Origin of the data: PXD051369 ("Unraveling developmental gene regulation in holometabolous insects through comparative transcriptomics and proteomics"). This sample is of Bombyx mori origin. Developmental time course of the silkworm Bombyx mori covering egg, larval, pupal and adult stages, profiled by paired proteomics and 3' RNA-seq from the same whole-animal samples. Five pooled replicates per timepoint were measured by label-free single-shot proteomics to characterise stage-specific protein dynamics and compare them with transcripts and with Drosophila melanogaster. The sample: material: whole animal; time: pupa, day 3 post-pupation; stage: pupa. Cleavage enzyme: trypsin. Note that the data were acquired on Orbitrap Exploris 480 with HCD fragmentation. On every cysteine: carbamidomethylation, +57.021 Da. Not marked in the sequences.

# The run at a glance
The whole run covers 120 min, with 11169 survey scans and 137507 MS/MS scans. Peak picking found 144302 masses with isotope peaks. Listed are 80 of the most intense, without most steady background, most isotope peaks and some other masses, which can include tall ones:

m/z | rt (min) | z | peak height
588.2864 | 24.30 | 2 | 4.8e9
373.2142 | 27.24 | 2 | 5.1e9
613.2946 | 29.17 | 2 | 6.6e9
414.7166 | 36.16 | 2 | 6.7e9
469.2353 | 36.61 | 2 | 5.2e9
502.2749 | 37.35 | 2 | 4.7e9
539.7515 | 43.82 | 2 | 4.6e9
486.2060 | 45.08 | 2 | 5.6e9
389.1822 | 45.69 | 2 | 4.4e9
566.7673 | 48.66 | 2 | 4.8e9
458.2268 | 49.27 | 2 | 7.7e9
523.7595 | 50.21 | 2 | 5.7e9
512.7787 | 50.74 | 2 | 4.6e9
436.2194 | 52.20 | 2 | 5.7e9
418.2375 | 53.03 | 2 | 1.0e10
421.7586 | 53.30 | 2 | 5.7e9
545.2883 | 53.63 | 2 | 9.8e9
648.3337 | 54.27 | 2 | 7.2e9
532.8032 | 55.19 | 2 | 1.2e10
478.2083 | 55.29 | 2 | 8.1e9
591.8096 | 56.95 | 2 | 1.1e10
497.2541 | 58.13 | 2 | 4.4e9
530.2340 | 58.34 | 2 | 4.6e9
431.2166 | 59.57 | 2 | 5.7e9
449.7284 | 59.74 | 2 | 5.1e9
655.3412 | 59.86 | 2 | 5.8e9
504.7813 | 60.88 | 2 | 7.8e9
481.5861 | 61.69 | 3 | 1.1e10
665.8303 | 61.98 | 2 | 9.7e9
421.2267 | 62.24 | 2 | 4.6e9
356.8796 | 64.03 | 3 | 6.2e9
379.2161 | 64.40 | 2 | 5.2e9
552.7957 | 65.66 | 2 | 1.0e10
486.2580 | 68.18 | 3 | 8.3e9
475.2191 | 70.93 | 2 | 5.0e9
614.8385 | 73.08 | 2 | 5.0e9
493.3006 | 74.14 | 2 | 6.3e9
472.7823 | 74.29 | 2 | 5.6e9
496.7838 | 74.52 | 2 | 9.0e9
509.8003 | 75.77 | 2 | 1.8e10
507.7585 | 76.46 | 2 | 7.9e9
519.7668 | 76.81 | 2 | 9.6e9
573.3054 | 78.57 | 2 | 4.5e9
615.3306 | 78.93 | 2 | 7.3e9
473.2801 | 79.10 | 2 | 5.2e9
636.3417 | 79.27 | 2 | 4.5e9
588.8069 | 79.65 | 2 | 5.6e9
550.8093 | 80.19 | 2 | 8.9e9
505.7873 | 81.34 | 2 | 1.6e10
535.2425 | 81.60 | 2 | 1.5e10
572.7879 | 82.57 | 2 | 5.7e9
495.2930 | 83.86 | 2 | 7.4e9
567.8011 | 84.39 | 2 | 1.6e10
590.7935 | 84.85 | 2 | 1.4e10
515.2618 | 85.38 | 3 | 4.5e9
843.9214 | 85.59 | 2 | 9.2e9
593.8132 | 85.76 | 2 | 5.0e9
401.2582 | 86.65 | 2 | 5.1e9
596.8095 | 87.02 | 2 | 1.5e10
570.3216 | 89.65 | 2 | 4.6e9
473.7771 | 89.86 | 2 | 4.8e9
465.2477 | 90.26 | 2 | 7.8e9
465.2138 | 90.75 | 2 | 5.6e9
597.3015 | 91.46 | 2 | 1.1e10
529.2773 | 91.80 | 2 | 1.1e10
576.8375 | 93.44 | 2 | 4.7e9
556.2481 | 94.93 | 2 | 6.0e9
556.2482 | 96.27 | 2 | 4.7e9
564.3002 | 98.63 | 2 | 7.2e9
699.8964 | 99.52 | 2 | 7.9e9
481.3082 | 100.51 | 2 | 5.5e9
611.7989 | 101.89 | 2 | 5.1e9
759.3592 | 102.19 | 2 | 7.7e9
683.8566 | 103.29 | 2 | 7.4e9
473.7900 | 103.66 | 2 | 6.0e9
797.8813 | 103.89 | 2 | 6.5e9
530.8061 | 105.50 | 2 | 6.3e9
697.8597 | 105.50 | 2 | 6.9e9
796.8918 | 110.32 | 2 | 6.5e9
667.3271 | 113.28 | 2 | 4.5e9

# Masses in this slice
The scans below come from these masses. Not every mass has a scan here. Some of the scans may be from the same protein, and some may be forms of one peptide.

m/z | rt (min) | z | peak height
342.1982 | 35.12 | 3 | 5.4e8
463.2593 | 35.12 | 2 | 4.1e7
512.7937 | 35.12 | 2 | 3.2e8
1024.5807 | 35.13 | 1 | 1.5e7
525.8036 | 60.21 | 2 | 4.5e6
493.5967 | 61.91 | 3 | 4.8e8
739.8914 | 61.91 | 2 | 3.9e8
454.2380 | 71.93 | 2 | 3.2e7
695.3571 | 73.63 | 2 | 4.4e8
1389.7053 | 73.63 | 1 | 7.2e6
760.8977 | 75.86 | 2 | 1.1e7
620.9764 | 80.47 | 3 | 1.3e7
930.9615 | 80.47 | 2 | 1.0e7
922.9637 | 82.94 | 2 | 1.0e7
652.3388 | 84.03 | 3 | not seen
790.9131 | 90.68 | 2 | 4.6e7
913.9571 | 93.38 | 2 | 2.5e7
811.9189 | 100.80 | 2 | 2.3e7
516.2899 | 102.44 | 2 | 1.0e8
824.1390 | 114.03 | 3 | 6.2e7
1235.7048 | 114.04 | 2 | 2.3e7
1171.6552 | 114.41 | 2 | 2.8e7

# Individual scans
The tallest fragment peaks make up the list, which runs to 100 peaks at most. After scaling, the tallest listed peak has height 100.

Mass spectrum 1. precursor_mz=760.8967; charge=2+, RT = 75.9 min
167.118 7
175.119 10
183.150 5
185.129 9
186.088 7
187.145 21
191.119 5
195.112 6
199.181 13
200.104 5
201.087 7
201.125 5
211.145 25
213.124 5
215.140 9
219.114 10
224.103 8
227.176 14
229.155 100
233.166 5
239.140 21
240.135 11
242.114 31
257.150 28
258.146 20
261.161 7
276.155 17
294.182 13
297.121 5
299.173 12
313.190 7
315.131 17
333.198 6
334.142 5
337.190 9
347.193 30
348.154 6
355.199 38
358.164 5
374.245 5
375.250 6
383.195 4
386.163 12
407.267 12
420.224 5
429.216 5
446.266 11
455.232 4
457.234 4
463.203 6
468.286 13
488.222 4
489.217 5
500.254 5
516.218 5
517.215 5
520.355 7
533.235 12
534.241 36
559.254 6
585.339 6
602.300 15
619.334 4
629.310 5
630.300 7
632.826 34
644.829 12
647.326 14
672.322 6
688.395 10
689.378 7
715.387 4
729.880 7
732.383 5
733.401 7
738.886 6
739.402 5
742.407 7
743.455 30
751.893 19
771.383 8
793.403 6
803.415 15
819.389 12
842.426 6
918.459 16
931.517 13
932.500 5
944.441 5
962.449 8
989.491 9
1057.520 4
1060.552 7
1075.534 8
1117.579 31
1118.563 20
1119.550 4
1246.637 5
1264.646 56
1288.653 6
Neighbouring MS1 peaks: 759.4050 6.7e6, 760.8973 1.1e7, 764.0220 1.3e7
Proposed sequence: (ac)-TIFGEKDELVAEK
Estimated confidence: medium
Alternatives: none in contention
Source protein: Triosephosphate isomerase (Tpi, P82204), if the peptide is right
Fragment matches:
y2+ +EK	276.16
y3+ +A	347.19
y4+ +V	446.27
y6+ +EL	688.40
y7+ +D	803.42
y8+ +K	931.52
y9+ +E	1060.55
y10+ +G	1117.58
y11+ +F	1264.65
y11++	632.83
y12++ +I	689.38
b2+ +(ac)-TI	257.15
b8+	962.45
b9+ +L	1075.53
y2-H2O+	258.15
y11-H2O+	1246.64
b2-H2O+	239.14
b8-H2O+	944.44
b9-H2O+	1057.52
a2+	229.16
prec-H2O++	751.89
int FGE	334.14
int DEL	358.16
int DELV	457.23

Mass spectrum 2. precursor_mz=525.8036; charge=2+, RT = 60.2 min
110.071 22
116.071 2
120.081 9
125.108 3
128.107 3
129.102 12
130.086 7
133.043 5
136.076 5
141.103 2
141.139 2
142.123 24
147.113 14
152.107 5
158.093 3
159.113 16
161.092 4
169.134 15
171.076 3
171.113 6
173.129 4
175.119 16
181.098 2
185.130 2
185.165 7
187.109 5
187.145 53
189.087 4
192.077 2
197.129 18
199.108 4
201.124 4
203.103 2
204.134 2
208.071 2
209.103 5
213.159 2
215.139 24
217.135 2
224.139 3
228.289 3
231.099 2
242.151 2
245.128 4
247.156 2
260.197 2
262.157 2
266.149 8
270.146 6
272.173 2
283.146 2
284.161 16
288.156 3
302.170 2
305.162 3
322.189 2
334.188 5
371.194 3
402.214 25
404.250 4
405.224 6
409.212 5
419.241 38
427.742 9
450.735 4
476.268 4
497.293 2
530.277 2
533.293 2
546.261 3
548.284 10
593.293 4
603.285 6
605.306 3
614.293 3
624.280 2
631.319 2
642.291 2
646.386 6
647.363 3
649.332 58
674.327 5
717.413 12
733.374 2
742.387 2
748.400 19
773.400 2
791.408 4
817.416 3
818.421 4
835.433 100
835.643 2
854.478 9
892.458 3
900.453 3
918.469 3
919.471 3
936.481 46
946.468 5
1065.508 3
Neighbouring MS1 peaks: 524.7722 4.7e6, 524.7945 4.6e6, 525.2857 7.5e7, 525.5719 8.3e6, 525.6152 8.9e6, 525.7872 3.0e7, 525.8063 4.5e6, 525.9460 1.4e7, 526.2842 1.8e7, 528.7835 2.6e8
Proposed sequence: (+26)-VAHALESGLK
Estimated confidence: low
Alternatives: none in contention
Source protein: Triosephosphate isomerase (Tpi, P82204), if the peptide is right
Fragment matches:
y1+ +K	147.11
y2+ +L	260.20
y4+ +SG	404.25
y5+ +E	533.29
y6+ +L	646.39
y7+ +A	717.41
y8+ +H	854.48
y8++	427.74
b2+ +(+26)-VA	197.13
b3+ +H	334.19
b4+ +A	405.22
b8+	791.41
y1-H2O+	129.10
y1-NH3+	130.09
b8-H2O+	773.40
a2+	169.13
imm H	110.07

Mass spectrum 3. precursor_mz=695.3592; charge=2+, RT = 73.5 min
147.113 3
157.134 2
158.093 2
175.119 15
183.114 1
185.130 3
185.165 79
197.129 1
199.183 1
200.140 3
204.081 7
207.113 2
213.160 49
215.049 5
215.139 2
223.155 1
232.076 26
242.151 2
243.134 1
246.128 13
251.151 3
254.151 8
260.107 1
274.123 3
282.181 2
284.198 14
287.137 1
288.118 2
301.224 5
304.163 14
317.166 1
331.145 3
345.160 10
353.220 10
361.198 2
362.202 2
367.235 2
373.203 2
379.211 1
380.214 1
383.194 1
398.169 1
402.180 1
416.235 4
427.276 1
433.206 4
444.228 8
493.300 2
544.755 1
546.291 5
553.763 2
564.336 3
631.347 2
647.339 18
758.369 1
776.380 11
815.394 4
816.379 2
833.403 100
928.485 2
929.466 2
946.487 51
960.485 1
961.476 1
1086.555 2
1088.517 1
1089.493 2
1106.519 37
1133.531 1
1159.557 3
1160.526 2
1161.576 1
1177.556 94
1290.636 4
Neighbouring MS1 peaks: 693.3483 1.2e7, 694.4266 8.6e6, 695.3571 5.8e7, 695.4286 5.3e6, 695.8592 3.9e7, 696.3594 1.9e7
Proposed sequence: VIACIGETLEER
Estimated confidence: high
Alternatives: none in contention
Source protein: Triosephosphate isomerase (Tpi, P82204)
Fragment matches:
y1+ +R	175.12
y2+ +E	304.16
y3+ +E	433.21
y4+ +L	546.29
y5+ +T	647.34
y6+ +E	776.38
y7+ +G	833.40
y8+ +I	946.49
y9+ +C	1106.52
y9++	553.76
y10+ +A	1177.56
y11+ +I	1290.64
b2+ +VI	213.16
b3+ +A	284.20
b4+ +C	444.23
b10+	1086.56
y1-NH3+	158.09
y2-NH3+	287.14
y6-H2O+	758.37
y7-H2O+	815.39
y7-NH3+	816.38
y8-H2O+	928.49
y8-NH3+	929.47
y9-H2O+	1088.52
y9-NH3+	1089.49
y9-H2O++	544.76
y10-NH3+	1160.53
a2+	185.17
a4+	416.24
int IA-CO	157.13
int IA	185.13
int TL-H2O	197.13
int AC-CO	204.08
int TL	215.14
int AC	232.08
int LE	243.13
int CI-CO	246.13
int CI	274.12
int GET	288.12
int CIG	331.15
int IAC	345.16
int ACIG	402.18

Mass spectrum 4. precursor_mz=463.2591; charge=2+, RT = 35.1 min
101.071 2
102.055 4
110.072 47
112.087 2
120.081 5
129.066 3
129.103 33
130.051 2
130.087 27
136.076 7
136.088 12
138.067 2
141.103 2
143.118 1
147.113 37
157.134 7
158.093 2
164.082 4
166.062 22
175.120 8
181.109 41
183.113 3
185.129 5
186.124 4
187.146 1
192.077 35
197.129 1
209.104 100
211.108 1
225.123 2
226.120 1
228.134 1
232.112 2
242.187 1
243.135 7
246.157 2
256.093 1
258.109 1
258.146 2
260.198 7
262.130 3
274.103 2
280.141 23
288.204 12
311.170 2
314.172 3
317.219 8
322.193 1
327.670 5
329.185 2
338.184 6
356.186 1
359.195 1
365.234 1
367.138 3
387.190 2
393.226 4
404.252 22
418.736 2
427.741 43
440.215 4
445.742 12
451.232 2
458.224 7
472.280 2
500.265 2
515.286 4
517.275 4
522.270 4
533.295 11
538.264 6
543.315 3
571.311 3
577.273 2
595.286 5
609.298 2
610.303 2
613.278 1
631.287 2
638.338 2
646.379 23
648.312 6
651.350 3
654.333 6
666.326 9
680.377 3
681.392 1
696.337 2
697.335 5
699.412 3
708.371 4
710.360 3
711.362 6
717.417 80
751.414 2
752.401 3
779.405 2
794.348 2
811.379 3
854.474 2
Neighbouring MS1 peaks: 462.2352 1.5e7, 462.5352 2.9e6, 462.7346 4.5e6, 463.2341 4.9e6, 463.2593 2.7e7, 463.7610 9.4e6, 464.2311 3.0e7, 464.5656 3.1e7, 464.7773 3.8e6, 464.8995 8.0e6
Proposed sequence: AHALESGLK
Estimated confidence: high
Alternatives: none in contention
Source protein: Triosephosphate isomerase (Tpi, P82204)
Fragment matches:
y1+ +K	147.11
y2+ +L	260.20
y3+ +G	317.22
y4+ +S	404.25
y5+ +E	533.30
y6+ +L	646.38
y7+ +A	717.42
y8+ +H	854.47
y8++	427.74
b2+ +AH	209.10
b3+ +A	280.14
b4+ +L	393.23
b5+ +E	522.27
b6+ +S	609.30
b7+ +G	666.33
b8+ +L	779.41
y1-H2O+	129.10
y1-NH3+	130.09
y2-H2O+	242.19
y5-H2O+	515.29
y5-H2O++	258.15
y7-H2O+	699.41
y8-H2O++	418.74
b3-H2O+	262.13
b7-H2O+	648.31
a2+	181.11
a4+	365.23
a8+	751.41
int AL-CO	157.13
int AL	185.13
int LE-H2O	225.12
int LE	243.14
int ESG-H2O	256.09
int ESG	274.10
int ALE	314.17
int LESG	387.19
int HALE	451.23
imm E	102.06
imm H	110.07

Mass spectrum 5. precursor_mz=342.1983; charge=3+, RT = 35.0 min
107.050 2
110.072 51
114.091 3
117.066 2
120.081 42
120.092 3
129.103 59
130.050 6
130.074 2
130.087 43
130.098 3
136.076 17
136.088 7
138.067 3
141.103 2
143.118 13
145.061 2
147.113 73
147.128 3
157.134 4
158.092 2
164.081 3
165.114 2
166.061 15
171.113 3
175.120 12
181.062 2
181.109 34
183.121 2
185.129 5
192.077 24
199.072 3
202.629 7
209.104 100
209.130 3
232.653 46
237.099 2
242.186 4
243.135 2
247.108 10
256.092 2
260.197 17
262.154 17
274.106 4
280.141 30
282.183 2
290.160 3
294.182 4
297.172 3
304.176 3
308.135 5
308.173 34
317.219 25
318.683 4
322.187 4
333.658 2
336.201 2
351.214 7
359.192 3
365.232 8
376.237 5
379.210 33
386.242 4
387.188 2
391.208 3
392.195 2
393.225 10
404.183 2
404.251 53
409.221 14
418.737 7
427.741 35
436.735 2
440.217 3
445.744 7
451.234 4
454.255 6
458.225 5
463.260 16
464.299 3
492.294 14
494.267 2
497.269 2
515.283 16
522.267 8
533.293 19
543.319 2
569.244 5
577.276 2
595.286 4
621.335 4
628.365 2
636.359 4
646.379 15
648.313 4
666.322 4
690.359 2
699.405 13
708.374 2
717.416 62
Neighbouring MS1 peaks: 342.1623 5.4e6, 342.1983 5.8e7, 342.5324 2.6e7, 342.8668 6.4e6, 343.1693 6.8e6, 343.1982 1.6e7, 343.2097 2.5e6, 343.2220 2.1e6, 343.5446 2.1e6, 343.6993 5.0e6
Compared with scan 4, this peptide measures about 99.07 Da heavier. The two peak together, so the shorter may have broken off the longer in the ion source. The peaks in common include scan 4's y1+, y2+, y3+, y4+, y5+, y6+, y7+ and y8++. Moved by the same mass: scan 4's b2+ to 308.17 (b3+ here), b3+ to 379.21 (b4+ here), b4+ to 492.29 (b5+ here), b5+ to 621.34 (b6+ here), b6+ to 708.37 (b7+ here).
Proposed sequence: VAHALESGLK
Estimated confidence: high
Alternatives: none in contention
Source protein: Triosephosphate isomerase (Tpi, P82204)
Fragment matches:
y1+ +K	147.11
y2+ +L	260.20
y3+ +G	317.22
y4+ +S	404.25
y4++	202.63
y5+ +E	533.29
y6+ +L	646.38
y7+ +A	717.42
y8++ +H	427.74
y9++ +A	463.26
b2+ +VA	171.11
b3+ +H	308.17
b4+ +A	379.21
b5+ +L	492.29
b6+ +E	621.34
b7+ +S	708.37
y1-H2O+	129.10
y1-NH3+	130.09
y2-H2O+	242.19
y4-H2O+	386.24
y5-H2O+	515.28
y6-H2O+	628.37
y7-H2O+	699.41
y8-H2O++	418.74
y9-H2O++	454.26
b3-H2O+	290.16
b7-H2O+	690.36
a2+	143.12
a4+	351.21
a5+	464.30
int SG-CO	117.07
int SG	145.06
int AL-CO	157.13
int AH-CO	181.11
int AL	185.13
int AH	209.10
int LE	243.14
int ESG-H2O	256.09
int ESG	274.11
int AHA	280.14
int HAL	322.19
int LESG	387.19
int AHAL	393.23
int HALE	451.23
imm H	110.07

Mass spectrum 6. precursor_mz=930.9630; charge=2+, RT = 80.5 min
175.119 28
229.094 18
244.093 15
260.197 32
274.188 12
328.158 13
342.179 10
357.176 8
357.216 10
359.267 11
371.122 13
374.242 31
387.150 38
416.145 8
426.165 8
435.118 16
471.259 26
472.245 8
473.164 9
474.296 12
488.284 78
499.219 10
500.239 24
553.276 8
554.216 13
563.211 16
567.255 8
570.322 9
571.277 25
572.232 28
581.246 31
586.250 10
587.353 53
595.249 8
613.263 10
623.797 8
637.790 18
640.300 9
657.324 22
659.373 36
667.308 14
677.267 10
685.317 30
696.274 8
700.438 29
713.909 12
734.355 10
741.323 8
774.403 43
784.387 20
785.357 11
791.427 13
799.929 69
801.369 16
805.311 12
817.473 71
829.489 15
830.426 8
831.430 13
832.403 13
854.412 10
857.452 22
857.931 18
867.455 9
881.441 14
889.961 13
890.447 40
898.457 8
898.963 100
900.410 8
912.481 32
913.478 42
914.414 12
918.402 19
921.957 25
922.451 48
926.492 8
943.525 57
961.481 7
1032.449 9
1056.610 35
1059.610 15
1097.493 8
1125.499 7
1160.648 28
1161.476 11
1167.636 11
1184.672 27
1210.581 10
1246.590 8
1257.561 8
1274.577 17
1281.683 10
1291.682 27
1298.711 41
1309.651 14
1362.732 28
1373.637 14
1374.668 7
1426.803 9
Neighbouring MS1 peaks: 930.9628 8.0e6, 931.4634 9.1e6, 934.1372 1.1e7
Proposed sequence: M(ox)N(deam)GDKNQINEIVNNLK
Estimated confidence: high
Alternatives: none in contention
Source protein: Triosephosphate isomerase (Tpi, P82204)
Fragment matches:
y2+ +LK	260.20
y3+ +N	374.24
y4+ +N	488.28
y5+ +V	587.35
y6+ +I	700.44
y7+ +E	829.49
y8+ +N	943.53
y9+ +I	1056.61
y10+ +Q	1184.67
y11+ +N	1298.71
y12+ +K	1426.80
y12++	713.91
y14++ +GD	799.93
y15++ +N(deam)	857.45
b4+	435.12
b5+ +K	563.21
b6+ +N	677.27
b7+ +Q	805.31
b8+ +I	918.40
b9+ +N	1032.45
b10+ +E	1161.48
b10++	581.25
b11+ +I	1274.58
b11++	637.79
b12+ +V	1373.64
b14++ +NN	801.37
y3-NH3+	357.22
y4-NH3+	471.26
y5-NH3+	570.32
y8-NH3+	926.49
y10-NH3+	1167.64
y11-NH3+	1281.68
y14-NH3++	791.43
b4-CH4SO+	371.12
b5-CH4SO+	499.22
b6-CH4SO+	613.26
b7-CH4SO+	741.32
b10-CH4SO+	1097.49
b10-H2O++	572.23
b11-CH4SO+	1210.58
b11-NH3+	1257.56
b12-CH4SO+	1309.65
prec-CH4SO++	898.96
prec-H2O++	921.96
prec-NH3++	922.45
int NN	229.09
int NE	244.09
int NNL	342.18
int INE	357.18

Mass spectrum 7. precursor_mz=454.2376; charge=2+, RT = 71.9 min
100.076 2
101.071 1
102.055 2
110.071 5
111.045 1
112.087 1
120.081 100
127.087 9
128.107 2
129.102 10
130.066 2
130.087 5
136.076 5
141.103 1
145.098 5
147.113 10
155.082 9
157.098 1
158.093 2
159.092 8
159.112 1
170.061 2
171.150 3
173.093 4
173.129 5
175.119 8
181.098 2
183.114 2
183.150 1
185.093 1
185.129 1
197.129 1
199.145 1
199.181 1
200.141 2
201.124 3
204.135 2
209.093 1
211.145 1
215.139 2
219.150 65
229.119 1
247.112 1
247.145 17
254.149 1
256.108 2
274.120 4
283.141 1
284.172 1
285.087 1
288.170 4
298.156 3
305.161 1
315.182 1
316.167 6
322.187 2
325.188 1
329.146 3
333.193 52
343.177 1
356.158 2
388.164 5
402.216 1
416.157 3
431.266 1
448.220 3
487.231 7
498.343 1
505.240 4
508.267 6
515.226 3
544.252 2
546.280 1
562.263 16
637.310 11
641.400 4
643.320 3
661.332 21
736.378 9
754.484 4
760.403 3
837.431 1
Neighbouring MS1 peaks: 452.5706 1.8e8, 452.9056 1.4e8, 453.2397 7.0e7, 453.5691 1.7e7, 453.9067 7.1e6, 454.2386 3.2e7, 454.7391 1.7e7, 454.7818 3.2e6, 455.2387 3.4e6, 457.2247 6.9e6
Proposed sequence: FVVGGN(deam)WK
Estimated confidence: high
Alternatives: none in contention
Source protein: Triosephosphate isomerase (Tpi, P82204)
Fragment matches:
y1+ +K	147.11
y2+ +W	333.19
y3+ +N(deam)	448.22
y4+ +G	505.24
y5+ +G	562.26
y6+ +V	661.33
y7+ +V	760.40
b2+ +FV	247.15
y1-H2O+	129.10
y1-NH3+	130.09
y2-H2O+	315.18
y2-NH3+	316.17
y4-H2O+	487.23
a2+	219.15
int VG	157.10
int VV-CO	171.15
int VV	199.15
int VGGN(deam)	329.15
int GGN(deam)W	416.16
imm F	120.08
imm W	159.09

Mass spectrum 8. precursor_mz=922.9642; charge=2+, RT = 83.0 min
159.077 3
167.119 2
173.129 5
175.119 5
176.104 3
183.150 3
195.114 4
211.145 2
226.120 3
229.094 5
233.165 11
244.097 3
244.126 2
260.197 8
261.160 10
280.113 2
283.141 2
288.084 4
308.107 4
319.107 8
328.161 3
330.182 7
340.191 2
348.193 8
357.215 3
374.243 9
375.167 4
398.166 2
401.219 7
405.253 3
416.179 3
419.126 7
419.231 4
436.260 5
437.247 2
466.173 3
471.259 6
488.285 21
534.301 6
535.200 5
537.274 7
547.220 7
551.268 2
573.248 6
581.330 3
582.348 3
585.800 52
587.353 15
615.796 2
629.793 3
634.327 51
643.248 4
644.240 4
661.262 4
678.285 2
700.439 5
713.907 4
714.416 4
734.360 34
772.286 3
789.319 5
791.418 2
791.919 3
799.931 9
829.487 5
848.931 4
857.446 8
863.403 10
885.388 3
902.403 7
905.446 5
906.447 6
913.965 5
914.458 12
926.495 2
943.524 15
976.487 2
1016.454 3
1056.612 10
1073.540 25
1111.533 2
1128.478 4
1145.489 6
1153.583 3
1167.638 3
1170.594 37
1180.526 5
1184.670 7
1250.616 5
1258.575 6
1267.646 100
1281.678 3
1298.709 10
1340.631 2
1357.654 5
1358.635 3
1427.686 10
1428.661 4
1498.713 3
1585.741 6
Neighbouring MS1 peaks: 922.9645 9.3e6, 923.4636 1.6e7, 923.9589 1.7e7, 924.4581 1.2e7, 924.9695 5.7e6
Relative to scan 6, the neutral mass is about 16.00 Da lighter. The peaks in common include that scan's y7+, y8+, y9+, y10+, y11+, y12++, y14++ and y15++. Moved by the same mass: scan 6's b4+ to 419.13, b5+ to 547.22, b6+ to 661.26, b7+ to 789.32, b8+ to 902.40.
Proposed sequence: MN(deam)GDKNQINEIVNNLK
Estimated confidence: high
Alternatives: none in contention
Source protein: Triosephosphate isomerase (Tpi, P82204)
Fragment matches:
y2+ +LK	260.20
y3+ +N	374.24
y4+ +N	488.29
y5+ +V	587.35
y6+ +I	700.44
y7+ +E	829.49
y8+ +N	943.52
y9+ +I	1056.61
y10+ +Q	1184.67
y11+ +N	1298.71
y12++ +K	713.91
y14++ +GD	799.93
y15++ +N(deam)	857.45
b4+	419.13
b5+ +K	547.22
b6+ +N	661.26
b7+ +Q	789.32
b8+ +I	902.40
b9+ +N	1016.45
b10+ +E	1145.49
b10++	573.25
b11+ +I	1258.58
b11++	629.79
b12+ +V	1357.65
b14+ +NN	1585.74
y3-NH3+	357.22
y4-NH3+	471.26
y8-NH3+	926.50
y10-NH3+	1167.64
y11-NH3+	1281.68
y14-NH3++	791.42
y15-NH3++	848.93
b6-H2O+	643.25
b6-NH3+	644.24
b7-NH3+	772.29
b8-NH3+	885.39
b10-NH3+	1128.48
b12-NH3+	1340.63
prec-H2O++	913.97
prec-NH3++	914.46
int N(deam)GD	288.08
int VNN	328.16
int N(deam)GDK	416.18
y14-NH3++ M+1	791.92

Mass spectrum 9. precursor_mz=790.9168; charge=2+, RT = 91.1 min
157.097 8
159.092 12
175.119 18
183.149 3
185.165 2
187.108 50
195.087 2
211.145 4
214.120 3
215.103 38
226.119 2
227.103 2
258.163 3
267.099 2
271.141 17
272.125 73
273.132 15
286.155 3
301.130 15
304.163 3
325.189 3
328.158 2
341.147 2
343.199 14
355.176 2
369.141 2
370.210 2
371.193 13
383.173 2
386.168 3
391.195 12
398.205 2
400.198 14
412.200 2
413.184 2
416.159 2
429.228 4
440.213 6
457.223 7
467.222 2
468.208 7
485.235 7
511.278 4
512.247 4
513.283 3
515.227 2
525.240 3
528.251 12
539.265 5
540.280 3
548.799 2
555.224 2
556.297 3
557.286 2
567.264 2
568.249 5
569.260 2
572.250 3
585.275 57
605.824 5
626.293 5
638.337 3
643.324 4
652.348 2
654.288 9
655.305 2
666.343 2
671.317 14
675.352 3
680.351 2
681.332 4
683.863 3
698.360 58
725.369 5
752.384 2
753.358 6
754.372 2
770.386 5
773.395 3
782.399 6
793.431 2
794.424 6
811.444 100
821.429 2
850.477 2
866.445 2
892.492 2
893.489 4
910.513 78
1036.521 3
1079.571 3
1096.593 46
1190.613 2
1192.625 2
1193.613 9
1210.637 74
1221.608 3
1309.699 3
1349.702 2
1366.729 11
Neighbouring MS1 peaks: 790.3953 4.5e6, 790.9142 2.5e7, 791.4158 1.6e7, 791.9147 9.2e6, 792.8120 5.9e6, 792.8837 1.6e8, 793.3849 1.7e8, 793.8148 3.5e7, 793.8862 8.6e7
Proposed sequence: DVGVNWVILGHSER
Estimated confidence: high
Alternatives: none in contention
Source protein: Triosephosphate isomerase (Tpi, P82204)
Fragment matches:
y1+ +R	175.12
y2+ +E	304.16
y3+ +S	391.20
y4+ +H	528.25
y5+ +G	585.28
y6+ +L	698.36
y7+ +I	811.44
y8+ +V	910.51
y9+ +W	1096.59
y9++	548.80
y10+ +N	1210.64
y10++	605.82
y11+ +V	1309.70
y12+ +G	1366.73
y12++	683.86
b2+ +DV	215.10
b3+ +G	272.13
b4+ +V	371.19
b5+ +N	485.24
b6+ +W	671.32
b7+ +V	770.39
y2-H2O+	286.16
y5-H2O+	567.26
y5-NH3+	568.25
y6-H2O+	680.35
y6-NH3+	681.33
y7-H2O+	793.43
y7-NH3+	794.42
y8-NH3+	893.49
y9-NH3+	1079.57
y10-H2O+	1192.63
y10-NH3+	1193.61
y12-NH3+	1349.70
y12-NH3++	675.35
b5-H2O+	467.22
b5-NH3+	468.21
b6-NH3+	654.29
b7-NH3+	753.36
b8-NH3+	866.45
a2+	187.11
a4+	343.20
a6+	643.32
prec-NH3++	782.40
int VG	157.10
int GH	195.09
int VN	214.12
int GVN	271.14
int NW	301.13
int VGVN	370.21
int VNW	400.20
int GVNW	457.22
int NWVI	513.28
imm W	159.09

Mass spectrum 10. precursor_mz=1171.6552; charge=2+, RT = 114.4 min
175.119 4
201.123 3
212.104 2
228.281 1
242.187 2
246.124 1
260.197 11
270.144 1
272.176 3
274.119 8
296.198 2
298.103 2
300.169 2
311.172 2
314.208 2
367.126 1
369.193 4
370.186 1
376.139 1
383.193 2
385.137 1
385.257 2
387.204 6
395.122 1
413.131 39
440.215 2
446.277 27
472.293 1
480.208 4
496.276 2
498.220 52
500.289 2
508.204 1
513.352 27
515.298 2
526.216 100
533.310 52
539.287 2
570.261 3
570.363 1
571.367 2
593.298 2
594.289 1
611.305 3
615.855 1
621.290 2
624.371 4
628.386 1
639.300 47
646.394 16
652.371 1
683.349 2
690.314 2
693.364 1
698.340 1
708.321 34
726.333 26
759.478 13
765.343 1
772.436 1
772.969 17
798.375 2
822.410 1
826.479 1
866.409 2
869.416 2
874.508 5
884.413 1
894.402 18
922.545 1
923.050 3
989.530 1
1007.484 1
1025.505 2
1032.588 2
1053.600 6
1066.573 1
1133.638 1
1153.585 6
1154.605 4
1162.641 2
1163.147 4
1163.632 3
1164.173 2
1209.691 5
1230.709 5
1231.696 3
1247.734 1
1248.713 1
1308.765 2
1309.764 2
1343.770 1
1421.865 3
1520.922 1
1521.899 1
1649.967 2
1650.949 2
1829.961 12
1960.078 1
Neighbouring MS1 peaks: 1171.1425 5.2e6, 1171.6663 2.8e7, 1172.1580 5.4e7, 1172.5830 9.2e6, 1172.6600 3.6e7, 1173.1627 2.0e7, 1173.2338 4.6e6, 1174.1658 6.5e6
Proposed sequence: GPLDPNVEVIVGVPAIYLSYVK
Estimated confidence: fairly high
Alternatives: none in contention
Source protein: Triosephosphate isomerase (Tpi, P82204)
Fragment matches:
y4+	496.28
y6+ +YL	772.44
y9+ +PAI	1053.60
y11+ +GV	1209.69
y12+ +V	1308.77
y13+ +I	1421.87
y14+ +V	1520.92
y15+ +E	1649.97
y18+ +PNV	1960.08
b4+	383.19
b6+ +PN	594.29
b7+ +V	693.36
b8+ +E	822.41
b11+ +VIV	1133.64
y17-H2O++	923.05
prec-H2O++	1162.64
prec-NH3++	1163.15
y12+ M+1	1309.76

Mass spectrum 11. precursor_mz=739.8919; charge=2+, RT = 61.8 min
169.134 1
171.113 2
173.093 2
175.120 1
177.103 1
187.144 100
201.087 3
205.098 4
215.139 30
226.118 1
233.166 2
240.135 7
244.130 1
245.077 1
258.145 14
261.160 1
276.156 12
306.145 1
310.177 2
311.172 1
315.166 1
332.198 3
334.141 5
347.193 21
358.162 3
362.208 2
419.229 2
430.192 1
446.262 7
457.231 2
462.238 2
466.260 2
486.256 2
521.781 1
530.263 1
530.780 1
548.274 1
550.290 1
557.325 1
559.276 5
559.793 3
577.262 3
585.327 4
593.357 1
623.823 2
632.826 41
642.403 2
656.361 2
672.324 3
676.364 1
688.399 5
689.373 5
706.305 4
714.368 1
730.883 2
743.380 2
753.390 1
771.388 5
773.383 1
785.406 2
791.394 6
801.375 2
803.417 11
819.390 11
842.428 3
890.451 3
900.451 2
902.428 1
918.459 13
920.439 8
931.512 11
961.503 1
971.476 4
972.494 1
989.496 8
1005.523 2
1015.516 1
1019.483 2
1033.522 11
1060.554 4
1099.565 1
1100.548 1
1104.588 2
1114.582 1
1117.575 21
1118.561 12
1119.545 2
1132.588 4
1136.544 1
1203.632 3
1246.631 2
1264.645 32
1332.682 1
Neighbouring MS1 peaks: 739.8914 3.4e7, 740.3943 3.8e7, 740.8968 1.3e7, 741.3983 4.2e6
Proposed sequence: TIFGEKDELVAEK
Estimated confidence: high
Alternatives: none in contention
Source protein: Triosephosphate isomerase (Tpi, P82204)
Fragment matches:
y2+ +EK	276.16
y3+ +A	347.19
y4+ +V	446.26
y7+ +DEL	803.42
y8+ +K	931.51
y8++	466.26
y9+ +E	1060.55
y9++	530.78
y10+ +G	1117.58
y11+ +F	1264.65
y11++	632.83
y12++ +I	689.37
b2+ +TI	215.14
b3+ +F	362.21
b4+ +G	419.23
b5+ +E	548.27
b6+ +K	676.36
b7+ +D	791.39
b8+ +E	920.44
b9+ +L	1033.52
b10+ +V	1132.59
b11+ +A	1203.63
b12+ +E	1332.68
y2-H2O+	258.15
y7-H2O+	785.41
y9-H2O++	521.78
y10-H2O+	1099.57
y10-NH3+	1100.55
y10-H2O++	550.29
y11-H2O+	1246.63
y11-H2O++	623.82
b5-H2O+	530.26
b7-H2O+	773.38
b8-H2O+	902.43
b9-H2O+	1015.52
b10-H2O+	1114.58
a2+	187.14
a9+	1005.52
prec-H2O++	730.88
int VA	171.11
int AE-CO	173.09
int FG-CO	177.10
int AE	201.09
int FG	205.10
int IF-CO	233.17
int KD	244.13
int DE	245.08
int IF	261.16
int GEK	315.17
int FGE	334.14
int DEL	358.16
int GEKD	430.19
int DELV	457.23
int FGEK	462.24
int KDEL	486.26

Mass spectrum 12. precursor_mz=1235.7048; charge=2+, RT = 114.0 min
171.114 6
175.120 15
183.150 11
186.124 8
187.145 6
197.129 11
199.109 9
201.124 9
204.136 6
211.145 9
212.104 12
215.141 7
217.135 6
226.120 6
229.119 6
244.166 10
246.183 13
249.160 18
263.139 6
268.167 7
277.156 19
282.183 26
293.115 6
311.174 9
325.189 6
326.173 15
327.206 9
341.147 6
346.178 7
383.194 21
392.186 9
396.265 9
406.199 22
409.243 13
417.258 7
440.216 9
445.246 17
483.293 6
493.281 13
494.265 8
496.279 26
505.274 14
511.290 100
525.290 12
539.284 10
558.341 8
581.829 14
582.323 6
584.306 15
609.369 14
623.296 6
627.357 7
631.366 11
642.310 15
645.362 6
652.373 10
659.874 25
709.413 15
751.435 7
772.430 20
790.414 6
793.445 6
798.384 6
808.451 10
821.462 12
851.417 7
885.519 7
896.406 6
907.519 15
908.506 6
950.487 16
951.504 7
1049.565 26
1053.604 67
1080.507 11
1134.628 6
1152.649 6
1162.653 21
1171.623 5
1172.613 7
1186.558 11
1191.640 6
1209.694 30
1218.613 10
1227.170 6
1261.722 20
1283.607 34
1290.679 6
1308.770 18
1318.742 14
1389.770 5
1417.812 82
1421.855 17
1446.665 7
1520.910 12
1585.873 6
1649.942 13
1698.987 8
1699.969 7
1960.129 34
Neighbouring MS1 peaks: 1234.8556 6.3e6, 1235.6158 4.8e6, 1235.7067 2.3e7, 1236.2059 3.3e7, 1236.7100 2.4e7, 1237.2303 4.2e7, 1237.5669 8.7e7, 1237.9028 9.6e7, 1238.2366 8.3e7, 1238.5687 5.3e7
Compared with scan 10, the neutral mass is about 128.10 Da heavier. The peaks in common include scan 10's y4+, y6+, y9+, y11+, y12+, y13+, y14+ and y15+. Moved by the same mass: that scan's b4+ to 511.29 (b5+ here), b7+ to 821.46 (b8+ here), b8+ to 950.49 (b9+ here), b11+ to 1261.72 (b12+ here).
Proposed sequence: KGPLDPNVEVIVGVPAIYLSYVK
Estimated confidence: high
Alternatives: none in contention
Source protein: Triosephosphate isomerase (Tpi, P82204)
Fragment matches:
y2+ +VK	246.18
y3+ +Y	409.24
y4+ +S	496.28
y5+ +L	609.37
y6+ +Y	772.43
y7+ +I	885.52
y9+ +PA	1053.60
y11+ +GV	1209.69
y12+ +V	1308.77
y13+ +I	1421.86
y14+ +V	1520.91
y15+ +E	1649.94
y18+ +PNV	1960.13
b2+ +KG	186.12
b4+ +PL	396.27
b5+ +D	511.29
b8+ +PNV	821.46
b9+ +E	950.49
b10+ +V	1049.57
b11+ +I	1162.65
b11++	581.83
b12+ +V	1261.72
b12++	631.37
b13+ +G	1318.74
b13++	659.87
b14+ +V	1417.81
b14++	709.41
b16++ +PA	793.45
b17+ +I	1698.99
y21-NH3++	1134.63
b5-H2O+	493.28
b5-NH3+	494.27
a5+	483.29
int PL-CO	183.15
int VP	197.13
int LS	201.12
int PL	211.15
int PN	212.10
int LD	229.12
int IY-CO	249.16
int YV	263.14
int GPL	268.17
int IY	277.16
int PAI	282.18
int PNV	311.17
int GVPA	325.19
int PLD	326.17
int GPLD	383.19
int LDPN	440.22
int PAIY	445.25
int PNVEV	539.28
int PAIYLS	645.36
int PNVEVI	652.37

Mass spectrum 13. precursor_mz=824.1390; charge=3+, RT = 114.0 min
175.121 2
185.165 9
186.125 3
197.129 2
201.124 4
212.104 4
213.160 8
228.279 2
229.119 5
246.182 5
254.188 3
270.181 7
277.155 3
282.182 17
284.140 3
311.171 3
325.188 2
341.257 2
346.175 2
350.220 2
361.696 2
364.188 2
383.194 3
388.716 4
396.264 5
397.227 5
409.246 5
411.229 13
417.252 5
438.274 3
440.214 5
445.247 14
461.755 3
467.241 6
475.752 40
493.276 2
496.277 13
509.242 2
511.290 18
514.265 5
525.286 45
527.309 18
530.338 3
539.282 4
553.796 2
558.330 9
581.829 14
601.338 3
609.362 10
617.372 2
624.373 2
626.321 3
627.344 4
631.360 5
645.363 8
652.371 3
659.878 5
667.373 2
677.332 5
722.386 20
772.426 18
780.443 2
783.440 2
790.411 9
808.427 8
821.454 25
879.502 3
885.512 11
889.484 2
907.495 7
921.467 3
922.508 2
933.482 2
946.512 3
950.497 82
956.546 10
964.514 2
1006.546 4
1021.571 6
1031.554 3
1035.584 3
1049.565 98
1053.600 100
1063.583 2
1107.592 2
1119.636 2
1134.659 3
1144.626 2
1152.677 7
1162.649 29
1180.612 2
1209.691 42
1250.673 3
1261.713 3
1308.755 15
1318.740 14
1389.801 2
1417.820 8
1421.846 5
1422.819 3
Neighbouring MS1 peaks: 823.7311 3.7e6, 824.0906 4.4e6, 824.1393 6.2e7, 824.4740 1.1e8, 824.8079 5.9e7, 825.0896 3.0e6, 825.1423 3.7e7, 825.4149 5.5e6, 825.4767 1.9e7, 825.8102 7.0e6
Same neutral mass as scan 12, at another charge and at about the same time. Recurring here: that scan's y4+, y5+, y6+, y7+, y9+, y11+, y12+ and y13+.
Proposed sequence: KGPLDPNVEVIVGVPAIYLSYVK
Estimated confidence: high
Alternatives: none in contention
Source protein: Triosephosphate isomerase (Tpi, P82204)
Fragment matches:
y2+ +VK	246.18
y3+ +Y	409.25
y4+ +S	496.28
y5+ +L	609.36
y6+ +Y	772.43
y7+ +I	885.51
y8+ +A	956.55
y9+ +P	1053.60
y9++	527.31
y10+ +V	1152.68
y11+ +G	1209.69
y12+ +V	1308.76
y13+ +I	1421.85
b2+ +KG	186.13
b4+ +PL	396.26
b5+ +D	511.29
b7+ +PN	722.39
b7++	361.70
b8+ +V	821.45
b8++	411.23
b9+ +E	950.50
b9++	475.75
b10+ +V	1049.57
b10++	525.29
b11+ +I	1162.65
b11++	581.83
b12+ +V	1261.71
b12++	631.36
b13+ +G	1318.74
b13++	659.88
b14+ +V	1417.82
y9-H2O+	1035.58
y10-H2O+	1134.66
b5-H2O+	493.28
b9-NH3++	467.24
b10-H2O+	1031.55
a9+	922.51
a10+	1021.57
int VI-CO	185.17
int VP	197.13
int LS	201.12
int PN	212.10
int VI	213.16
int LD	229.12
int IVG	270.18
int IY	277.16
int PAI	282.18
int PNV	311.17
int GVPA	325.19
int YLS-H2O	346.18
int YLS	364.19
int GPLD	383.19
int LDPN	440.21
int PAIY	445.25
int PNVEV	539.28
int PAIYL	558.33
int PAIYLS	645.36
int PNVEVI	652.37

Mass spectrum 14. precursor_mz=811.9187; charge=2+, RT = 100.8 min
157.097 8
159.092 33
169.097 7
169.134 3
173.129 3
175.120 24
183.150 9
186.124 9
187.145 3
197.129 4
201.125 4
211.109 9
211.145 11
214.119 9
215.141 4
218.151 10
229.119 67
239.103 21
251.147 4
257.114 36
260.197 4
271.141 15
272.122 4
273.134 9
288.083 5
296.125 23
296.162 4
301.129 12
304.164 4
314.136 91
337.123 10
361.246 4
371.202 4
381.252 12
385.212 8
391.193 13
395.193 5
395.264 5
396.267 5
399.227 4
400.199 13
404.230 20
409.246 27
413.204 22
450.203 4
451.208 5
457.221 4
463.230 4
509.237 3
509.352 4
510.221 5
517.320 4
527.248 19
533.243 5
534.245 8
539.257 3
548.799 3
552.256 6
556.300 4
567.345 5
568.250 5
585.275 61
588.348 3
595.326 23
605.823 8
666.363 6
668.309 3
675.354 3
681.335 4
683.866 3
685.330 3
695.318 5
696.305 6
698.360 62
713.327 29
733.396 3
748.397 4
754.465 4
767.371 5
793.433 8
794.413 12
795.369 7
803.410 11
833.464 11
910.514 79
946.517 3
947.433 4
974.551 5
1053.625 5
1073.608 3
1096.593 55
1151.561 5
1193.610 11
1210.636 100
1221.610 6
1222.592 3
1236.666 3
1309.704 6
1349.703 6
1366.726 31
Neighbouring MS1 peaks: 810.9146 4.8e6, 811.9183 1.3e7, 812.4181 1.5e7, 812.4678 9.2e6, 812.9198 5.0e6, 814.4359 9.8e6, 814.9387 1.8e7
Proposed sequence: (ac)-DVGVNWVILGHSER
Estimated confidence: very low
Alternatives: none in contention
Source protein: Triosephosphate isomerase (Tpi, P82204), if the peptide is right
Fragment matches:
y1+ +R	175.12
y2+ +E	304.16
y3+ +S	391.19
y5+ +GH	585.28
y6+ +L	698.36
y8+ +VI	910.51
y9+ +W	1096.59
y9++	548.80
y10+ +N	1210.64
y10++	605.82
y11+ +V	1309.70
y12+ +G	1366.73
y12++	683.87
y13++ +V	733.40
b2+ +(ac)-DV	257.11
b3+ +G	314.14
b4+ +V	413.20
b5+ +N	527.25
b6+ +W	713.33
y5-NH3+	568.25
y6-NH3+	681.34
y7-H2O+	793.43
y7-NH3+	794.41
y10-NH3+	1193.61
y12-NH3+	1349.70
y12-NH3++	675.35
b2-H2O+	239.10
b3-H2O+	296.13
b4-H2O+	395.19
b5-H2O+	509.24
b5-NH3+	510.22
b6-H2O+	695.32
b6-NH3+	696.31
b7-NH3+	795.37
a2+	229.12
a4+	385.21
a6+	685.33
prec-NH3++	803.41
int VG	157.10
int VN-CO	186.12
int VN	214.12
int GVN	271.14
int NW-CO	273.13
int NW	301.13
int VNW	400.20
int GVNW	457.22
imm W	159.09

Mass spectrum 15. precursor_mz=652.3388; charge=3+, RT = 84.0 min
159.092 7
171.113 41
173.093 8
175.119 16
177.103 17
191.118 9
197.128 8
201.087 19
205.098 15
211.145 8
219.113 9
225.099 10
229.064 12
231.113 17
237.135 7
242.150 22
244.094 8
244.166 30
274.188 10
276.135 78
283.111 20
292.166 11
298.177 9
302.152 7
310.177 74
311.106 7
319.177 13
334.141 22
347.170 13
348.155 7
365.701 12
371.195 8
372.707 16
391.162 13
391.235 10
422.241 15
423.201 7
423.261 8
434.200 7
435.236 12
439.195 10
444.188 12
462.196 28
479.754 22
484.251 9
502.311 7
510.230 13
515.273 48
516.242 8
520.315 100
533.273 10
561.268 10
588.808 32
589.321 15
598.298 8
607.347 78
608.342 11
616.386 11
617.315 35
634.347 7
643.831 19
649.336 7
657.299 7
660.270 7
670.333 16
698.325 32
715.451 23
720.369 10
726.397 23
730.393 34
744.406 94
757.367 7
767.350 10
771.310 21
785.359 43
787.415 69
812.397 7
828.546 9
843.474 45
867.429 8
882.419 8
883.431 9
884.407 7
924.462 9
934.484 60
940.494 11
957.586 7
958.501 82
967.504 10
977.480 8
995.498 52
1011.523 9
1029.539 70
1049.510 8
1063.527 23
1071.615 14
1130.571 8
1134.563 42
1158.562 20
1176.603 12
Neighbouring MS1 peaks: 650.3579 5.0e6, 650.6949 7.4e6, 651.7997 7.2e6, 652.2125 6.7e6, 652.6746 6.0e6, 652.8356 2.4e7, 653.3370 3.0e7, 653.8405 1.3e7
Proposed sequence: MN(-nh3)GDKNQINEIVNNLKK
Estimated confidence: very low
Alternatives: MNGDKN(-nh3)QINEIVNNLKK, very low
These differ only in where the modification sits.
Source protein: Triosephosphate isomerase (Tpi, P82204), if the peptide is right
Fragment matches for the first candidate:
y5+	616.39
y6+ +V	715.45
y7+ +I	828.55
y8+ +E	957.59
y9+ +N	1071.62
b2+ +MN(-nh3)	229.06
b7+	771.31
b8+ +I	884.41
b12++	670.33
b8-NH3++	434.20

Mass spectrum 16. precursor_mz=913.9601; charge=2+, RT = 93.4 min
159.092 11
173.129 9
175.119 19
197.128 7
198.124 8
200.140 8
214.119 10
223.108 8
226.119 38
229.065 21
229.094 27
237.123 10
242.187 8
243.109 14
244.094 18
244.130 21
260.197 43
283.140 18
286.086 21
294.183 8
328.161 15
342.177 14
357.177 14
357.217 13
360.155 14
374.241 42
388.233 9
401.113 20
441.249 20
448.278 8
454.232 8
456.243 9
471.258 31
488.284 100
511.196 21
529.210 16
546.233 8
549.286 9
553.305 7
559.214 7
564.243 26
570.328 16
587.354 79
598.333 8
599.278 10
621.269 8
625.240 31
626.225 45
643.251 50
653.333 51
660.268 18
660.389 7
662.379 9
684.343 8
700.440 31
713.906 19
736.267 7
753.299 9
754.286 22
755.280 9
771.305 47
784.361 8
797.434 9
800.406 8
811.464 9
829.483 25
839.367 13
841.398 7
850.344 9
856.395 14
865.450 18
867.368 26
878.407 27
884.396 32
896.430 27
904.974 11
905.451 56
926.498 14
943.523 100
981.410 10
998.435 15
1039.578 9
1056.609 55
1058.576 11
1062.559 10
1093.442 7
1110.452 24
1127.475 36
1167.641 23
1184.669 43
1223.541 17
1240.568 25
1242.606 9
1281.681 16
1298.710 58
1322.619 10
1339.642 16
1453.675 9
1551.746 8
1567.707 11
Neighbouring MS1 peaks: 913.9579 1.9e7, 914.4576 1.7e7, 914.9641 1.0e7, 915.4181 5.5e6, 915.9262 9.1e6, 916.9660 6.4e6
Against scan 8, this peptide measures about 18.01 Da lighter. Shared peaks include that scan's y5+, y6+, y7+, y8+, y9+, y10+, y11+ and y12++. Moved by the same mass: that scan's b4+ to 401.11, b5+ to 529.21, b6+ to 643.25, b7+ to 771.31, b8+ to 884.40.
Proposed sequence: MN(-nh3)GDKNQINEIVNNLK
Estimated confidence: medium
Alternatives: none in contention
Source protein: Triosephosphate isomerase (Tpi, P82204), if the peptide is right
Fragment matches:
y2+ +LK	260.20
y3+ +N	374.24
y4+ +N	488.28
y5+ +V	587.35
y6+ +I	700.44
y7+ +E	829.48
y8+ +N	943.52
y9+ +I	1056.61
y10+ +Q	1184.67
y11+ +N	1298.71
y12++ +K	713.91
b2+ +MN(-nh3)	229.07
b3+ +G	286.09
b4+ +D	401.11
b5+ +K	529.21
b6+ +N	643.25
b7+ +Q	771.31
b8+ +I	884.40
b9+ +N	998.44
b10+ +E	1127.48
b10++	564.24
b11+ +I	1240.57
b12+ +V	1339.64
b13+ +N	1453.68
b14+ +N	1567.71
b14++	784.36
y2-H2O+	242.19
y3-NH3+	357.22
y4-NH3+	471.26
y5-NH3+	570.33
y7-H2O+	811.46
y8-NH3+	926.50
y9-NH3+	1039.58
y10-NH3+	1167.64
y11-NH3+	1281.68
b5-H2O+	511.20
b6-H2O+	625.24
b6-NH3+	626.23
b7-H2O+	753.30
b7-NH3+	754.29
b8-NH3+	867.37
b9-NH3+	981.41
b10-NH3+	1110.45
b11-NH3+	1223.54
b12-NH3+	1322.62
a8+	856.40
prec-NH3++	905.45
int VN	214.12
int NN	229.09
int NQ	243.11
int NE	244.09
int DK	244.13
int VNN	328.16
int NNL	342.18
int INE	357.18
int IVNN	441.25
int NEIV	456.24

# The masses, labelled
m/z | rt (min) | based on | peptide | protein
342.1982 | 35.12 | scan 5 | VAHALESGLK | Tpi
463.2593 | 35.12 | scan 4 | AHALESGLK | Tpi
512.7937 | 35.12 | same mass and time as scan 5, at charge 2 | VAHALESGLK | Tpi
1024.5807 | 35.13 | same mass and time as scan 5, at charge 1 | VAHALESGLK | Tpi
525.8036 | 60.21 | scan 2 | (+26)-VAHALESGLK (only a guess) | Tpi, if the peptide is right
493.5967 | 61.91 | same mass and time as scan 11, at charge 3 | TIFGEKDELVAEK | Tpi
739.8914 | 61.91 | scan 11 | TIFGEKDELVAEK | Tpi
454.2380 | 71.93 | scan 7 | FVVGGN(deam)WK | Tpi
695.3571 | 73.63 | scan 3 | VIACIGETLEER | Tpi
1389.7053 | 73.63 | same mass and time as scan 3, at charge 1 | VIACIGETLEER | Tpi
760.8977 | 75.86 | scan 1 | (ac)-TIFGEKDELVAEK (uncertain) | Tpi, if the peptide is right
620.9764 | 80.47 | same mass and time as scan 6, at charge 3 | M(ox)N(deam)GDKNQINEIVNNLK | Tpi
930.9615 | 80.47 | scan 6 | M(ox)N(deam)GDKNQINEIVNNLK | Tpi
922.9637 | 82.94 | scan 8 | MN(deam)GDKNQINEIVNNLK | Tpi
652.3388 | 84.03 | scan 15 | MN(-nh3)GDKNQINEIVNNLKK (only a guess) | Tpi, if the peptide is right
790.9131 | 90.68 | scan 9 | DVGVNWVILGHSER | Tpi
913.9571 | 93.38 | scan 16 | MN(-nh3)GDKNQINEIVNNLK (uncertain) | Tpi, if the peptide is right
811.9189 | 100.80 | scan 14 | (ac)-DVGVNWVILGHSER (only a guess) | Tpi, if the peptide is right
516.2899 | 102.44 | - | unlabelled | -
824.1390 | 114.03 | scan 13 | KGPLDPNVEVIVGVPAIYLSYVK | Tpi
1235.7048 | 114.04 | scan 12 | KGPLDPNVEVIVGVPAIYLSYVK | Tpi
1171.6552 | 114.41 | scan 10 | GPLDPNVEVIVGVPAIYLSYVK | Tpi

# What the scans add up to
- Scans 3, 4, 5, 6, 7, 8, 9, 10, 11, 12 and 13: 9 peptides of Triosephosphate isomerase (Tpi, P82204). These scans cover residues 5-51, 84-97 and 99-133 of its 248 residues. Scans 1, 2, 14, 15 and 16 may belong here too.